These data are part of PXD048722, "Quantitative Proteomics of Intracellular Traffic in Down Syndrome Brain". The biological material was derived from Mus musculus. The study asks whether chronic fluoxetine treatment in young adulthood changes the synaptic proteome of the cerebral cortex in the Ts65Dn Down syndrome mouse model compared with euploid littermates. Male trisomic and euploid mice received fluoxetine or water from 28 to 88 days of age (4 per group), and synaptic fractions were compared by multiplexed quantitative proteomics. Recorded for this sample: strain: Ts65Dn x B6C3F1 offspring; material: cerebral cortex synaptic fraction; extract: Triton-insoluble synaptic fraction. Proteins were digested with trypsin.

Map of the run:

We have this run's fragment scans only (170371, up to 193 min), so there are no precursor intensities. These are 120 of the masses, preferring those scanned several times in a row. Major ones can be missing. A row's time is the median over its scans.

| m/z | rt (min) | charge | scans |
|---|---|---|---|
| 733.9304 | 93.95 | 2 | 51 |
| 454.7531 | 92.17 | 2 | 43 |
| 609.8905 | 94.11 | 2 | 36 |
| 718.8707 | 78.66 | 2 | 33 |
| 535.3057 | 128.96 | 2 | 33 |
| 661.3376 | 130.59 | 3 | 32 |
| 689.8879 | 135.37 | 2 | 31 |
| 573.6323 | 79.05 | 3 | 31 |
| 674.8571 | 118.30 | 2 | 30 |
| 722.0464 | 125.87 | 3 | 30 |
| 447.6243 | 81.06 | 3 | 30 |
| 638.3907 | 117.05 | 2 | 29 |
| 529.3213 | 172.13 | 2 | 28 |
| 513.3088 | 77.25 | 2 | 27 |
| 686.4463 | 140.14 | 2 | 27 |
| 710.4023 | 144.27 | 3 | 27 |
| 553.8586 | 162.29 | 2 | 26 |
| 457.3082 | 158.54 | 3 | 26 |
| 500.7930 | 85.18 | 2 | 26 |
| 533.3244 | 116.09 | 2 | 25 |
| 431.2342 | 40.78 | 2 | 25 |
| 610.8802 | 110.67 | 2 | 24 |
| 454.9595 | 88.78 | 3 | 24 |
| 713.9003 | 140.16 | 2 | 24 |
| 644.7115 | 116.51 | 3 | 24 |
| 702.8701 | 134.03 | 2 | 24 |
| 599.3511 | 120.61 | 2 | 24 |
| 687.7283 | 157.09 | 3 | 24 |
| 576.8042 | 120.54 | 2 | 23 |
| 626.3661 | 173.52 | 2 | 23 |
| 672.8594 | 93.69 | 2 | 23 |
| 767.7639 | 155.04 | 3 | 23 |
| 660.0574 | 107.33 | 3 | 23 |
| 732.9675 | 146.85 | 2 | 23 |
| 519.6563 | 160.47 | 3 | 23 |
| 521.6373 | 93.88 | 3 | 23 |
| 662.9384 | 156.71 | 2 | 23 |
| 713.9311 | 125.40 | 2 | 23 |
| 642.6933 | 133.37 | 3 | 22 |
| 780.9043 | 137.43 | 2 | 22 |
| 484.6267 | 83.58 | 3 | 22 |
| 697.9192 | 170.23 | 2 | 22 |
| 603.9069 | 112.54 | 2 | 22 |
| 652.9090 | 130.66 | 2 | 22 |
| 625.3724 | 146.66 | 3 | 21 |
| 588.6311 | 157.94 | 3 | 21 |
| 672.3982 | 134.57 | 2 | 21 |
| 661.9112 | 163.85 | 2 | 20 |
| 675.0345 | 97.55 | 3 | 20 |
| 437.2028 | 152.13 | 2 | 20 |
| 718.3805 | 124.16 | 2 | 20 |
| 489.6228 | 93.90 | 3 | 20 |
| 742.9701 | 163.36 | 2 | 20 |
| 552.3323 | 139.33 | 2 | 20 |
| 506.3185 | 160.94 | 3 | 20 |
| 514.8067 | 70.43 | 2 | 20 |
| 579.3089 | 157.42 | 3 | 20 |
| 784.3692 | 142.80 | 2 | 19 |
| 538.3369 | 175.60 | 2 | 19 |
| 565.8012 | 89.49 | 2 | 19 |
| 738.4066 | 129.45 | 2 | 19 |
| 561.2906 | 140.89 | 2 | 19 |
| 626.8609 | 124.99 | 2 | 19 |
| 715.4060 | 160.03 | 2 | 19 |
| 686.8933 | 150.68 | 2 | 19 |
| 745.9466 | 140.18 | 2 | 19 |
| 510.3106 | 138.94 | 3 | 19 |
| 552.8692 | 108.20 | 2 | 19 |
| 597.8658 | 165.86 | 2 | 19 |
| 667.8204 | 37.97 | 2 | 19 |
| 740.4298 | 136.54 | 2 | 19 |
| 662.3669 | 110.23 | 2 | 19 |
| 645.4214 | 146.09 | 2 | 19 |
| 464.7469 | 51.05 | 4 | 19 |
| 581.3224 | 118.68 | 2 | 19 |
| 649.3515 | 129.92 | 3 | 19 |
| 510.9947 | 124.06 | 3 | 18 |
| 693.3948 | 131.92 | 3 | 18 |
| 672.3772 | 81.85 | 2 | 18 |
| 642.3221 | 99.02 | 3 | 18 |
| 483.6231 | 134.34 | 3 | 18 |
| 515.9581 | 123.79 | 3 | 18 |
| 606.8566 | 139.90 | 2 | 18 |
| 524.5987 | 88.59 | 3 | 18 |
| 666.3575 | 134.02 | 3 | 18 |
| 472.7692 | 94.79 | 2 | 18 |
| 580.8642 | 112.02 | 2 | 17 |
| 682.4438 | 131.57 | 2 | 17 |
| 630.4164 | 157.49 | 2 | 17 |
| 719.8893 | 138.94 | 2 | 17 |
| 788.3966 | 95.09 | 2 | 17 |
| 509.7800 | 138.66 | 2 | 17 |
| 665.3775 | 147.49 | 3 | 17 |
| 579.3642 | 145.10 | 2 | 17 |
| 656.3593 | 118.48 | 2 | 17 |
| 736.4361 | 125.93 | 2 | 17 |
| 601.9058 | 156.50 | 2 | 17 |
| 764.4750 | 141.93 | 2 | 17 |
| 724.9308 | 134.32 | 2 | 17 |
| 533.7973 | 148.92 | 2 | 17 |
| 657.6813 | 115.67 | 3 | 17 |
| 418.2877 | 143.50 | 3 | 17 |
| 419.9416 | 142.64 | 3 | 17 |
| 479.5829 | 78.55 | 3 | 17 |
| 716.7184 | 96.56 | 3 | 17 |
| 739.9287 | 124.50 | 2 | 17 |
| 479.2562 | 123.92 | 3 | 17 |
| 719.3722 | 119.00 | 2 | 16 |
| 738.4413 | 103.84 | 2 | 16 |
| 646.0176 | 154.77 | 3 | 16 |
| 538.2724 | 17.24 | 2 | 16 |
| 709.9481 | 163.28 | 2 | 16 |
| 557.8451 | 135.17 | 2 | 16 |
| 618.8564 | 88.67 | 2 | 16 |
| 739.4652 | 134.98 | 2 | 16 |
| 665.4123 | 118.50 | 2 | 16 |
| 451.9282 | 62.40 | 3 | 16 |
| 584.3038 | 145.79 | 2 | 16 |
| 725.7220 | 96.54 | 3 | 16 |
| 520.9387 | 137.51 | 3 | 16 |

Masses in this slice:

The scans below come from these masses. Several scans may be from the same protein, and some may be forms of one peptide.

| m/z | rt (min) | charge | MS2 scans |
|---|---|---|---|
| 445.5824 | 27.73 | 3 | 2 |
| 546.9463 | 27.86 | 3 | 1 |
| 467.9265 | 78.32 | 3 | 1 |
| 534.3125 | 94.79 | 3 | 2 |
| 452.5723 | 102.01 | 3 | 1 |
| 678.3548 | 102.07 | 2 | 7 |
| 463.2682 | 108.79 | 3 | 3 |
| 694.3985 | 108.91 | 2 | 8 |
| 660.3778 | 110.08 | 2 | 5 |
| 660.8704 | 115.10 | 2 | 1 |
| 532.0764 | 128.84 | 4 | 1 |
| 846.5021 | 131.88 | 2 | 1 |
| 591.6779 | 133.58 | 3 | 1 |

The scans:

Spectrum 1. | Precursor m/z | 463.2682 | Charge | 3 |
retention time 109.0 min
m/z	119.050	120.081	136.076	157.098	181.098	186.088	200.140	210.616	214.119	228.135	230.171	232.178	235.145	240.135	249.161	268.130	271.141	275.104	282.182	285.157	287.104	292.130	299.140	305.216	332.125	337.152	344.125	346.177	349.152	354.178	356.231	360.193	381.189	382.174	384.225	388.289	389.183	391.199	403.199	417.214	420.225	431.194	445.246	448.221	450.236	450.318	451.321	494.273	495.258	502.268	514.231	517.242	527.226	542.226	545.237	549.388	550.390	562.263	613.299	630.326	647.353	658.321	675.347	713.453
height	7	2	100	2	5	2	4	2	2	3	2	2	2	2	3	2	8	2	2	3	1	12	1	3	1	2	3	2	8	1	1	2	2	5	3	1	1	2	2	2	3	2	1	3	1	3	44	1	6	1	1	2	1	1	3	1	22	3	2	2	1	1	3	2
Fragment annotation: 136.076 imm. Y, 157.098 internal GV, 186.088 internal QG, 200.140 internal NL-CO, 214.119 internal VN, 228.135 internal NL, 271.141 internal GVN, 275.104 b2-NH3, 285.157 internal QGV, 292.130 b2, 305.216 tag ion, 332.125 b3-NH3, 349.152 b3, 384.225 internal GVNL, 391.199 internal NLY, 420.225 a4, 431.194 b4-NH3, 448.221 b4, 451.321 y1, 545.237 b5-NH3, 550.390 y2, 562.263 b5, 647.353 a6, 658.321 b6-NH3, 675.347 b6, 713.453 y3
Proposed peptide: YQGVNLYVK[TMTpro]
Probability: 0.99
From: Polyadenylate-binding protein 1 (Pabpc1, P29341) (or a close relative)

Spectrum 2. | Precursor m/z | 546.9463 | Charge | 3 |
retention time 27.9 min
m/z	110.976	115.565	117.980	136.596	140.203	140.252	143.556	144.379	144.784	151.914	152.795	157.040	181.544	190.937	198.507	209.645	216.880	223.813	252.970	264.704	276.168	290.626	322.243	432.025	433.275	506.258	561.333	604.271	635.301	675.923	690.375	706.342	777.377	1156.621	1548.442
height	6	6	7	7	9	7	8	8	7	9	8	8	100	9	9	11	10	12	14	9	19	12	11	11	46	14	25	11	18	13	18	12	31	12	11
Fragment annotation: 276.168 y2, 433.275 b1, 506.258 y4, 561.333 b2, 635.301 y5, 690.375 b3, 706.342 y6, 777.377 y7
Proposed peptide: [TMTpro]-QQETAAAETETR
Probability: 0.99
From: Neurosecretory protein VGF (Vgf, Q0VGU4)

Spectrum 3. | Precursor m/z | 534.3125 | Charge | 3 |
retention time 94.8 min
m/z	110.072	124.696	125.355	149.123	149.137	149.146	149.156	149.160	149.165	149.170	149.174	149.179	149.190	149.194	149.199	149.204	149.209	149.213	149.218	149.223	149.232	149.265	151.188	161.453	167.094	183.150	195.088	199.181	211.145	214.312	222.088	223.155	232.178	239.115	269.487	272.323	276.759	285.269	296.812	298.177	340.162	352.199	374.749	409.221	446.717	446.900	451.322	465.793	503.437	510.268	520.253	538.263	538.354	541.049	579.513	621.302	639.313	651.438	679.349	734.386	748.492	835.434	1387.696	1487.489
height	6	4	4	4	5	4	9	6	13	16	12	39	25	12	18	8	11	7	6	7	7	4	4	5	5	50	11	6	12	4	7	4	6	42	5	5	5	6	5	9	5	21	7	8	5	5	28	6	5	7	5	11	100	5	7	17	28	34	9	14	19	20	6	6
Fragment annotation: 110.072 imm. H, 183.150 internal PL-CO, 211.145 internal PL, 239.115 b2, 298.177 internal PLS, 352.199 b3, 374.749 y4++, 409.221 b4, 451.322 y1, 510.268 a5, 520.253 b5-H2O, 538.263 b5, 538.354 y2, 621.302 b6-H2O, 639.313 b6, 651.438 y3, 734.386 b7-H2O, 748.492 y4, 835.434 b8-H2O
Proposed peptide: THLGETLTPLSK[TMTpro]
Probability: 0.99
From: Neurosecretory protein VGF (Vgf, Q0VGU4)

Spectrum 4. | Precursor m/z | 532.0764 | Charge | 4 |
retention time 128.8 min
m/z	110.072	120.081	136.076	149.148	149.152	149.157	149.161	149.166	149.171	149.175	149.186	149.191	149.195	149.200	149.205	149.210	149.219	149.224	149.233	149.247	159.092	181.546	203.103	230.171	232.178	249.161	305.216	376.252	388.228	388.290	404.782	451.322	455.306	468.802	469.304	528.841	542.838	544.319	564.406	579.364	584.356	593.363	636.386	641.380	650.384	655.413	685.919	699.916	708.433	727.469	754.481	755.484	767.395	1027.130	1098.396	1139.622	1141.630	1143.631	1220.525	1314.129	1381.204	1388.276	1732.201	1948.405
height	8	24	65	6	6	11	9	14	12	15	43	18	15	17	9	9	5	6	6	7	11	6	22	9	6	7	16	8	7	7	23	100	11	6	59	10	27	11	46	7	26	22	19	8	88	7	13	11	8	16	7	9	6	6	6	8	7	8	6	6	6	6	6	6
Fragment annotation: 120.081 imm. F, 136.076 imm. Y, 305.216 tag ion, 376.252 b1, 404.782 b2++, 451.322 y1, 469.304 b3++, 542.838 b4++, 564.406 y2, 584.356 b5-H2O++, 593.363 b5++, 641.380 b6-H2O++, 650.384 b6++, 699.916 b7++, 727.469 y3
Proposed peptide: [TMTpro]-AK[TMTpro]EFTNVYIK[TMTpro]
Probability: 0.99
From: Polyadenylate-binding protein 1 (Pabpc1, P29341)

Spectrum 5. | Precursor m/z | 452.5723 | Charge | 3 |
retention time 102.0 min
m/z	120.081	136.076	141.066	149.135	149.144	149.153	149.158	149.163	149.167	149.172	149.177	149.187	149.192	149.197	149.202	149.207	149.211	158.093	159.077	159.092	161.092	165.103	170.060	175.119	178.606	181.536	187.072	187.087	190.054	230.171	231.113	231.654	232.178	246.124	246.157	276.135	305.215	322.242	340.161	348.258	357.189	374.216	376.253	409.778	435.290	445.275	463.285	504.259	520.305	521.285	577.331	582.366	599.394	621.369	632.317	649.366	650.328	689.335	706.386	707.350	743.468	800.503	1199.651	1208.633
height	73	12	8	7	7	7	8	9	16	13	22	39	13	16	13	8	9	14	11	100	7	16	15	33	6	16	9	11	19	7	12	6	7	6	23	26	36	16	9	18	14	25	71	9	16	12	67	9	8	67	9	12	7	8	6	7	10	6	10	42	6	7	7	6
Fragment annotation: 120.081 imm. F, 158.093 y1-NH3, 159.077 internal GE-CO, 159.092 imm. W, 175.119 y1, 187.072 internal GE, 246.157 y2, 276.135 internal FQ, 305.215 tag ion, 348.258 a1, 357.189 y3-NH3, 374.216 y3, 376.253 b1, 435.290 a2, 445.275 b2-H2O, 463.285 b2, 504.259 y4-NH3, 521.285 y4, 621.369 a3, 632.317 y5-H2O, 649.366 b3, 650.328 y5, 689.335 y6-H2O, 706.386 b4, 707.350 y6
Proposed peptide: [TMTpro]-ASWGEFQAR
Probability: 0.99
From: Neurosecretory protein VGF (Vgf, Q0VGU4)

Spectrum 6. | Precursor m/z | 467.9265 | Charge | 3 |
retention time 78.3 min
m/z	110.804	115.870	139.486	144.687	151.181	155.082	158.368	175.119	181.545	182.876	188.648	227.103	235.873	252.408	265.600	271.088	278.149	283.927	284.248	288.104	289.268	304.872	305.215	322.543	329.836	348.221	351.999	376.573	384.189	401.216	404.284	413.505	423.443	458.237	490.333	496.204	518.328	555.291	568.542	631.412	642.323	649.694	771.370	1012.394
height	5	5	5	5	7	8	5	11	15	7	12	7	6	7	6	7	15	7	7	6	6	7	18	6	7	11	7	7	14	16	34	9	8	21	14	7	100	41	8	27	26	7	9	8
Fragment annotation: 155.082 internal PG, 175.119 y1, 227.103 internal PE, 278.149 y5++, 305.215 tag ion, 384.189 y3-NH3, 401.216 y3, 404.284 b1, 458.237 y4, 490.333 a2, 518.328 b2, 555.291 y5, 631.412 b3, 642.323 y6, 771.370 y7
Proposed peptide: [TMTpro]-VNLESPGPER
Probability: 0.99
From: Neurosecretory protein VGF (Vgf, Q0VGU4)

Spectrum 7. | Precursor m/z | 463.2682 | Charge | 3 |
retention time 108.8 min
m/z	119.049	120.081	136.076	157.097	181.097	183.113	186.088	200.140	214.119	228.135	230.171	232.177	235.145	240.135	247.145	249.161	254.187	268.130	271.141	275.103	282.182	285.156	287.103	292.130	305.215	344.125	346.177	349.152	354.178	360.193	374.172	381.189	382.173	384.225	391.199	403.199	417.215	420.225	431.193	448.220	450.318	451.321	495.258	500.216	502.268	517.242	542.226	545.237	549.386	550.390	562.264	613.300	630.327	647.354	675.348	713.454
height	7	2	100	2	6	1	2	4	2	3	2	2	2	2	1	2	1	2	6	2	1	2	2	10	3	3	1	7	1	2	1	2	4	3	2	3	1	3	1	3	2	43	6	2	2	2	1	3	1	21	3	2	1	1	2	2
Same precursor as scan 1 and at about the same time. Shared peaks include scan 1's b2, b3, b4, b5, b6, y1, y2 and y3.
Fragment annotation: 136.076 imm. Y, 157.097 internal GV, 186.088 internal QG, 200.140 internal NL-CO, 214.119 internal VN, 228.135 internal NL, 271.141 internal GVN, 275.103 b2-NH3, 285.156 internal QGV, 292.130 b2, 305.215 tag ion, 349.152 b3, 384.225 internal GVNL, 391.199 internal NLY, 420.225 a4, 431.193 b4-NH3, 448.220 b4, 451.321 y1, 545.237 b5-NH3, 550.390 y2, 562.264 b5, 647.354 a6, 675.348 b6, 713.454 y3
Proposed peptide: YQGVNLYVK[TMTpro]
Probability: 0.99
From: Polyadenylate-binding protein 1 (Pabpc1, P29341) (or a close relative)

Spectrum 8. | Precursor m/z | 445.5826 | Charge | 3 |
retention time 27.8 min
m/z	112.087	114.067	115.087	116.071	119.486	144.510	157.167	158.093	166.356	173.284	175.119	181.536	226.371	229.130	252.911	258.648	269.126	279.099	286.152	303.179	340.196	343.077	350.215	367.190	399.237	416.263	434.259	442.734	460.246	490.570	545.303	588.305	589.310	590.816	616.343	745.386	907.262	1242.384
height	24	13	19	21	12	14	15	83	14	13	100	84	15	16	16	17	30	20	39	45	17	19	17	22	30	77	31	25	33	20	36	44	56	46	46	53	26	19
Fragment annotation: 112.087 imm. R-NH3, 158.093 y1-NH3, 175.119 y1, 229.130 y2-NH3, 286.152 y3-NH3, 303.179 y3, 399.237 y4-NH3, 416.263 y4, 434.259 b1, 442.734 y8-NH3++, 460.246 b5++, 545.303 y5, 616.343 y6, 745.386 y7
Proposed peptide: [TMTpro]-EREAELGAR
Probability: 0.99
From: Polyadenylate-binding protein 1 (Pabpc1, P29341)

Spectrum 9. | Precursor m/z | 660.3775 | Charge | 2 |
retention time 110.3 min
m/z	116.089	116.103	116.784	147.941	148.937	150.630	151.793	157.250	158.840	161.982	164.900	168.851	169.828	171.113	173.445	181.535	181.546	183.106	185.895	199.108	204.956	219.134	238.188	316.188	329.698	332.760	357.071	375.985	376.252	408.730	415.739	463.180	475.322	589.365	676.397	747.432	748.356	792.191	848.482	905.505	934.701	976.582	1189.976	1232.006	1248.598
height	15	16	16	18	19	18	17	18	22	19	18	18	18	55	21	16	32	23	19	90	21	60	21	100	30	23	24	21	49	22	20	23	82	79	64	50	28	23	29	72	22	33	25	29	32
Fragment annotation: 219.134 y2, 316.188 y3, 376.252 b1, 475.322 b2, 589.365 b3, 676.397 b4, 747.432 b5, 848.482 b6, 905.505 b7
Proposed peptide: [TMTpro]-AVNSATGVPTV
Probability: 0.99
From: Polyadenylate-binding protein 1 (Pabpc1, P29341)

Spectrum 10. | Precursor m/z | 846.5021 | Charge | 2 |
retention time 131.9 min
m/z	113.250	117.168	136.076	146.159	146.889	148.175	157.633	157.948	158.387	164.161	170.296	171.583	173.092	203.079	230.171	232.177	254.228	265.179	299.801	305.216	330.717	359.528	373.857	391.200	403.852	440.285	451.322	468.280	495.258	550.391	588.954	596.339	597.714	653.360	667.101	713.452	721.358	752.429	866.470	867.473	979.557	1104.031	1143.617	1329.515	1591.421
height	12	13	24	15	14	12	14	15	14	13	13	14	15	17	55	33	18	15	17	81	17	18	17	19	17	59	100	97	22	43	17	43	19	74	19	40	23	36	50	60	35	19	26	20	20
Compared with scan 1, this peptide measures about 304.21 Da heavier. The peaks in common include that scan's y1, y2 and y3. Moved by the same mass: that scan's b2 to 596.339, b3 to 653.360, b4 to 752.429, b5 to 866.470, b6 to 979.557.
Fragment annotation: 136.076 imm. Y, 305.216 tag ion, 391.200 internal NLY, 440.285 a1, 451.322 y1, 468.280 b1, 550.391 y2, 596.339 b2, 653.360 b3, 713.452 y3, 752.429 b4, 866.470 b5, 979.557 b6
Proposed peptide: [TMTpro]-YQGVNLYVK[TMTpro]
Probability: 0.99
From: Polyadenylate-binding protein 1 (Pabpc1, P29341) (or a close relative)

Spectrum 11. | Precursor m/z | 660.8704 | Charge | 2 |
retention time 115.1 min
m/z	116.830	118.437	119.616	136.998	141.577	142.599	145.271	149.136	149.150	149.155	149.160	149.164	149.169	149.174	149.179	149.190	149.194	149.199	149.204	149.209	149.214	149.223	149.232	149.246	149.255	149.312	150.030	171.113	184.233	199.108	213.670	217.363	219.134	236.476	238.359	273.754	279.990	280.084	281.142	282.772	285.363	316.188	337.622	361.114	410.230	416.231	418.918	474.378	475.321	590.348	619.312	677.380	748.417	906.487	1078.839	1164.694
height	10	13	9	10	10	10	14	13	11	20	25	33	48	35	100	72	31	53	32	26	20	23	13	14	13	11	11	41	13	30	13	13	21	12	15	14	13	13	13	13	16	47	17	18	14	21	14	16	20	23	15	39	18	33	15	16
Relative to scan 9, the neutral mass is about 0.99 Da heavier. Shared peaks include scan 9's b2, y2 and y3. Moved by the same mass: scan 9's b3 to 590.348, b4 to 677.380, b5 to 748.417, b7 to 906.487.
Fragment annotation: 219.134 y2, 316.188 y3, 475.321 b2, 590.348 b3, 677.380 b4, 748.417 b5, 906.487 b7
Proposed peptide: [TMTpro]-AVN[Deamidated]SATGVPTV
Probability: 0.99
From: Polyadenylate-binding protein 1 (Pabpc1, P29341)

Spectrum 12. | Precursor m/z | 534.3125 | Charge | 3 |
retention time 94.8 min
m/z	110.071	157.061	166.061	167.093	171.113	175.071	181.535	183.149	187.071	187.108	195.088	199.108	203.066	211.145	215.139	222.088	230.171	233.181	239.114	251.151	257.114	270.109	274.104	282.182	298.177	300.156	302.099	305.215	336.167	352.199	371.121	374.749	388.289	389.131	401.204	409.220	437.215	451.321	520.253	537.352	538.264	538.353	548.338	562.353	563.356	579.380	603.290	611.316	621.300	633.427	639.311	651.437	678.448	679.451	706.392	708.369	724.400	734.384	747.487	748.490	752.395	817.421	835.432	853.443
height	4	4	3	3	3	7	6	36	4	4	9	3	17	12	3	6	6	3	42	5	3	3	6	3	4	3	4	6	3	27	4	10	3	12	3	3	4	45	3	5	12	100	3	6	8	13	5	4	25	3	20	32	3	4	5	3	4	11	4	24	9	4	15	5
The same precursor as scan 3 and at about the same time. The peaks in common include that scan's b4, b5, b6, y1, y2, y3, y4 and y4++.
Fragment annotation: 110.071 imm. H, 171.113 internal LG, 183.149 internal PL-CO, 187.071 internal GE, 199.108 internal TP, 211.145 internal PL, 215.139 internal TL, 239.114 b2, 251.151 internal HL, 298.177 internal PLS, 300.156 internal LGE, 305.215 tag ion, 352.199 b3, 374.749 y4++, 401.204 internal LGET, 409.220 b4, 437.215 internal HLGE, 451.321 y1, 520.253 b5-H2O, 538.264 b5, 538.353 y2, 611.316 a6, 621.300 b6-H2O, 633.427 y3-H2O, 639.311 b6, 651.437 y3, 724.400 a7, 734.384 b7-H2O, 748.490 y4, 752.395 b7, 835.432 b8-H2O, 853.443 b8
Proposed peptide: THLGETLTPLSK[TMTpro]
Probability: 0.99
From: Neurosecretory protein VGF (Vgf, Q0VGU4)

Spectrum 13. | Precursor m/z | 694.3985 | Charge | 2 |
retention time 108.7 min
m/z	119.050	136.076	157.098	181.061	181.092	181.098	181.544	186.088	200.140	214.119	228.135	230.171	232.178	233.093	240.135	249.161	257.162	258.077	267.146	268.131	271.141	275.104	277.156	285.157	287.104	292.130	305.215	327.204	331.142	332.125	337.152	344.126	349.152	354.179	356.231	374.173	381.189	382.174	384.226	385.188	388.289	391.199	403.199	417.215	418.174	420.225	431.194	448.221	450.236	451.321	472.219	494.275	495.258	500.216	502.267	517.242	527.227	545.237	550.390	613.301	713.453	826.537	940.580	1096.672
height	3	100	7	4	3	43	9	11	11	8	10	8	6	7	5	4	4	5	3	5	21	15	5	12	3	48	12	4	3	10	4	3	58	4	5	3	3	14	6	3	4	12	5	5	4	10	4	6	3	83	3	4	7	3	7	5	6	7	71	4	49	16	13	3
Same neutral mass as scan 1, in a different charge state and at about the same time. Shared peaks include that scan's b2, b3, b4, y1, y2 and y3.
Fragment annotation: 136.076 imm. Y, 157.098 internal GV, 186.088 internal QG, 200.140 internal NL-CO, 214.119 internal VN, 228.135 internal NL, 249.161 internal LY-CO, 271.141 internal GVN, 275.104 b2-NH3, 277.156 internal LY, 285.157 internal QGV, 292.130 b2, 305.215 tag ion, 327.204 internal VNL, 331.142 b3-H2O, 332.125 b3-NH3, 349.152 b3, 384.226 internal GVNL, 391.199 internal NLY, 420.225 a4, 431.194 b4-NH3, 448.221 b4, 451.321 y1, 545.237 b5-NH3, 550.390 y2, 713.453 y3, 826.537 y4, 940.580 y5, 1096.672 y7
Proposed peptide: YQGVNLYVK[TMTpro]
Probability: 0.99
From: Polyadenylate-binding protein 1 (Pabpc1, P29341) (or a close relative)

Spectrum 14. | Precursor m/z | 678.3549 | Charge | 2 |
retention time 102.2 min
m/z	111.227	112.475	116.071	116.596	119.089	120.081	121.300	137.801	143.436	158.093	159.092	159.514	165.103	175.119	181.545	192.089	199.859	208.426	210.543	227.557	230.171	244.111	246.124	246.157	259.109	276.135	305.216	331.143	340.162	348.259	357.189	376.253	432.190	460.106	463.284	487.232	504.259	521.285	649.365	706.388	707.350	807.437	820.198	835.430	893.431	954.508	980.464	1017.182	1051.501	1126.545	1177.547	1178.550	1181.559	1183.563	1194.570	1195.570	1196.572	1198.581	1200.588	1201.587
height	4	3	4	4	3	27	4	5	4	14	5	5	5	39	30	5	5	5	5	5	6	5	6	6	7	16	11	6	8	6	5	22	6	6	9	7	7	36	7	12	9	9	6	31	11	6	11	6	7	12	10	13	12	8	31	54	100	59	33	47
Same neutral mass as scan 5, at another charge and at about the same time. Shared peaks include that scan's b1, b2, b3, b4, y1, y2, y4 and y6.
Fragment annotation: 120.081 imm. F, 158.093 y1-NH3, 159.092 imm. W, 175.119 y1, 246.157 y2, 305.216 tag ion, 331.143 internal SWG, 348.259 a1, 357.189 y3-NH3, 376.253 b1, 463.284 b2, 504.259 y4-NH3, 521.285 y4, 649.365 b3, 706.388 b4, 707.350 y6, 807.437 a5, 835.430 b5, 893.431 y7, 980.464 y8
Proposed peptide: [TMTpro]-ASWGEFQAR
Probability: 0.99
From: Neurosecretory protein VGF (Vgf, Q0VGU4)

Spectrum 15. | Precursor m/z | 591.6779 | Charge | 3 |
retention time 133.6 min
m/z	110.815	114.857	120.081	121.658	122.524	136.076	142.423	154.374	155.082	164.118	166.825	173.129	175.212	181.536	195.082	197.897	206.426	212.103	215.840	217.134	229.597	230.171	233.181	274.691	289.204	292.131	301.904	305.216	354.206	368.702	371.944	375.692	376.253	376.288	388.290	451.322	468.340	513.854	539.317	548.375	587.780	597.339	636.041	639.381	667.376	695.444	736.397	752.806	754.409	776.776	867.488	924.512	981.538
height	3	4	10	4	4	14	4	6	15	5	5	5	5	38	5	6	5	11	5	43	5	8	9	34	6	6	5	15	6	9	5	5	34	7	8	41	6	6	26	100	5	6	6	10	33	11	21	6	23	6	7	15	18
Fragment annotation: 120.081 imm. F, 136.076 imm. Y, 155.082 internal GP, 212.103 internal GGP, 274.691 y2++, 292.131 internal YQ, 305.216 tag ion, 376.253 b1, 451.322 y1, 539.317 b2, 548.375 y2, 639.381 a3, 667.376 b3, 695.444 y3, 736.397 b4-H2O, 754.409 b4, 867.488 b5, 924.512 b6, 981.538 b7
Proposed peptide: [TMTpro]-AYQSLGGPFPK[TMTpro]
Probability: 0.99
From: Neurosecretory protein VGF (Vgf, Q0VGU4)

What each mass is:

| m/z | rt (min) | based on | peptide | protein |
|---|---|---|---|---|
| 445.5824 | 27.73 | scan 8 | [TMTpro]-EREAELGAR | Pabpc1 |
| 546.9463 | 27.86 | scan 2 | [TMTpro]-QQETAAAETETR | Vgf |
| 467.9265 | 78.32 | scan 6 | [TMTpro]-VNLESPGPER | Vgf |
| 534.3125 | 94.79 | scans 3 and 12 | THLGETLTPLSK[TMTpro] | Vgf |
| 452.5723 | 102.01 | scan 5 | [TMTpro]-ASWGEFQAR | Vgf |
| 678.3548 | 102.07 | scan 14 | [TMTpro]-ASWGEFQAR | Vgf |
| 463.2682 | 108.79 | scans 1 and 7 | YQGVNLYVK[TMTpro] | Pabpc1 (or a close relative) |
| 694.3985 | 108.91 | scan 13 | YQGVNLYVK[TMTpro] | Pabpc1 (or a close relative) |
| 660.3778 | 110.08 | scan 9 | [TMTpro]-AVNSATGVPTV | Pabpc1 |
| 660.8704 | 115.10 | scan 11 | [TMTpro]-AVN[Deamidated]SATGVPTV | Pabpc1 |
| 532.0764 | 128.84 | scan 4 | [TMTpro]-AK[TMTpro]EFTNVYIK[TMTpro] | Pabpc1 |
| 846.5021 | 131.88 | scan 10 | [TMTpro]-YQGVNLYVK[TMTpro] | Pabpc1 (or a close relative) |
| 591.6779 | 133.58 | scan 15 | [TMTpro]-AYQSLGGPFPK[TMTpro] | Vgf |

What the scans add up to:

- Scans 1, 4, 7, 8, 9, 10, 11 and 13: 4 peptides of Polyadenylate-binding protein 1 (Pabpc1, P29341). These scans cover residues 178-196, 291-299 and 626-636 of its 636 residues. 1 of the peptides could also come from a close relative.
- Scans 2, 3, 5, 6, 12, 14 and 15: 5 peptides of Neurosecretory protein VGF (Vgf, Q0VGU4). These scans cover residues 180-191, 198-207, 211-219 and 259-281 of its 617 residues.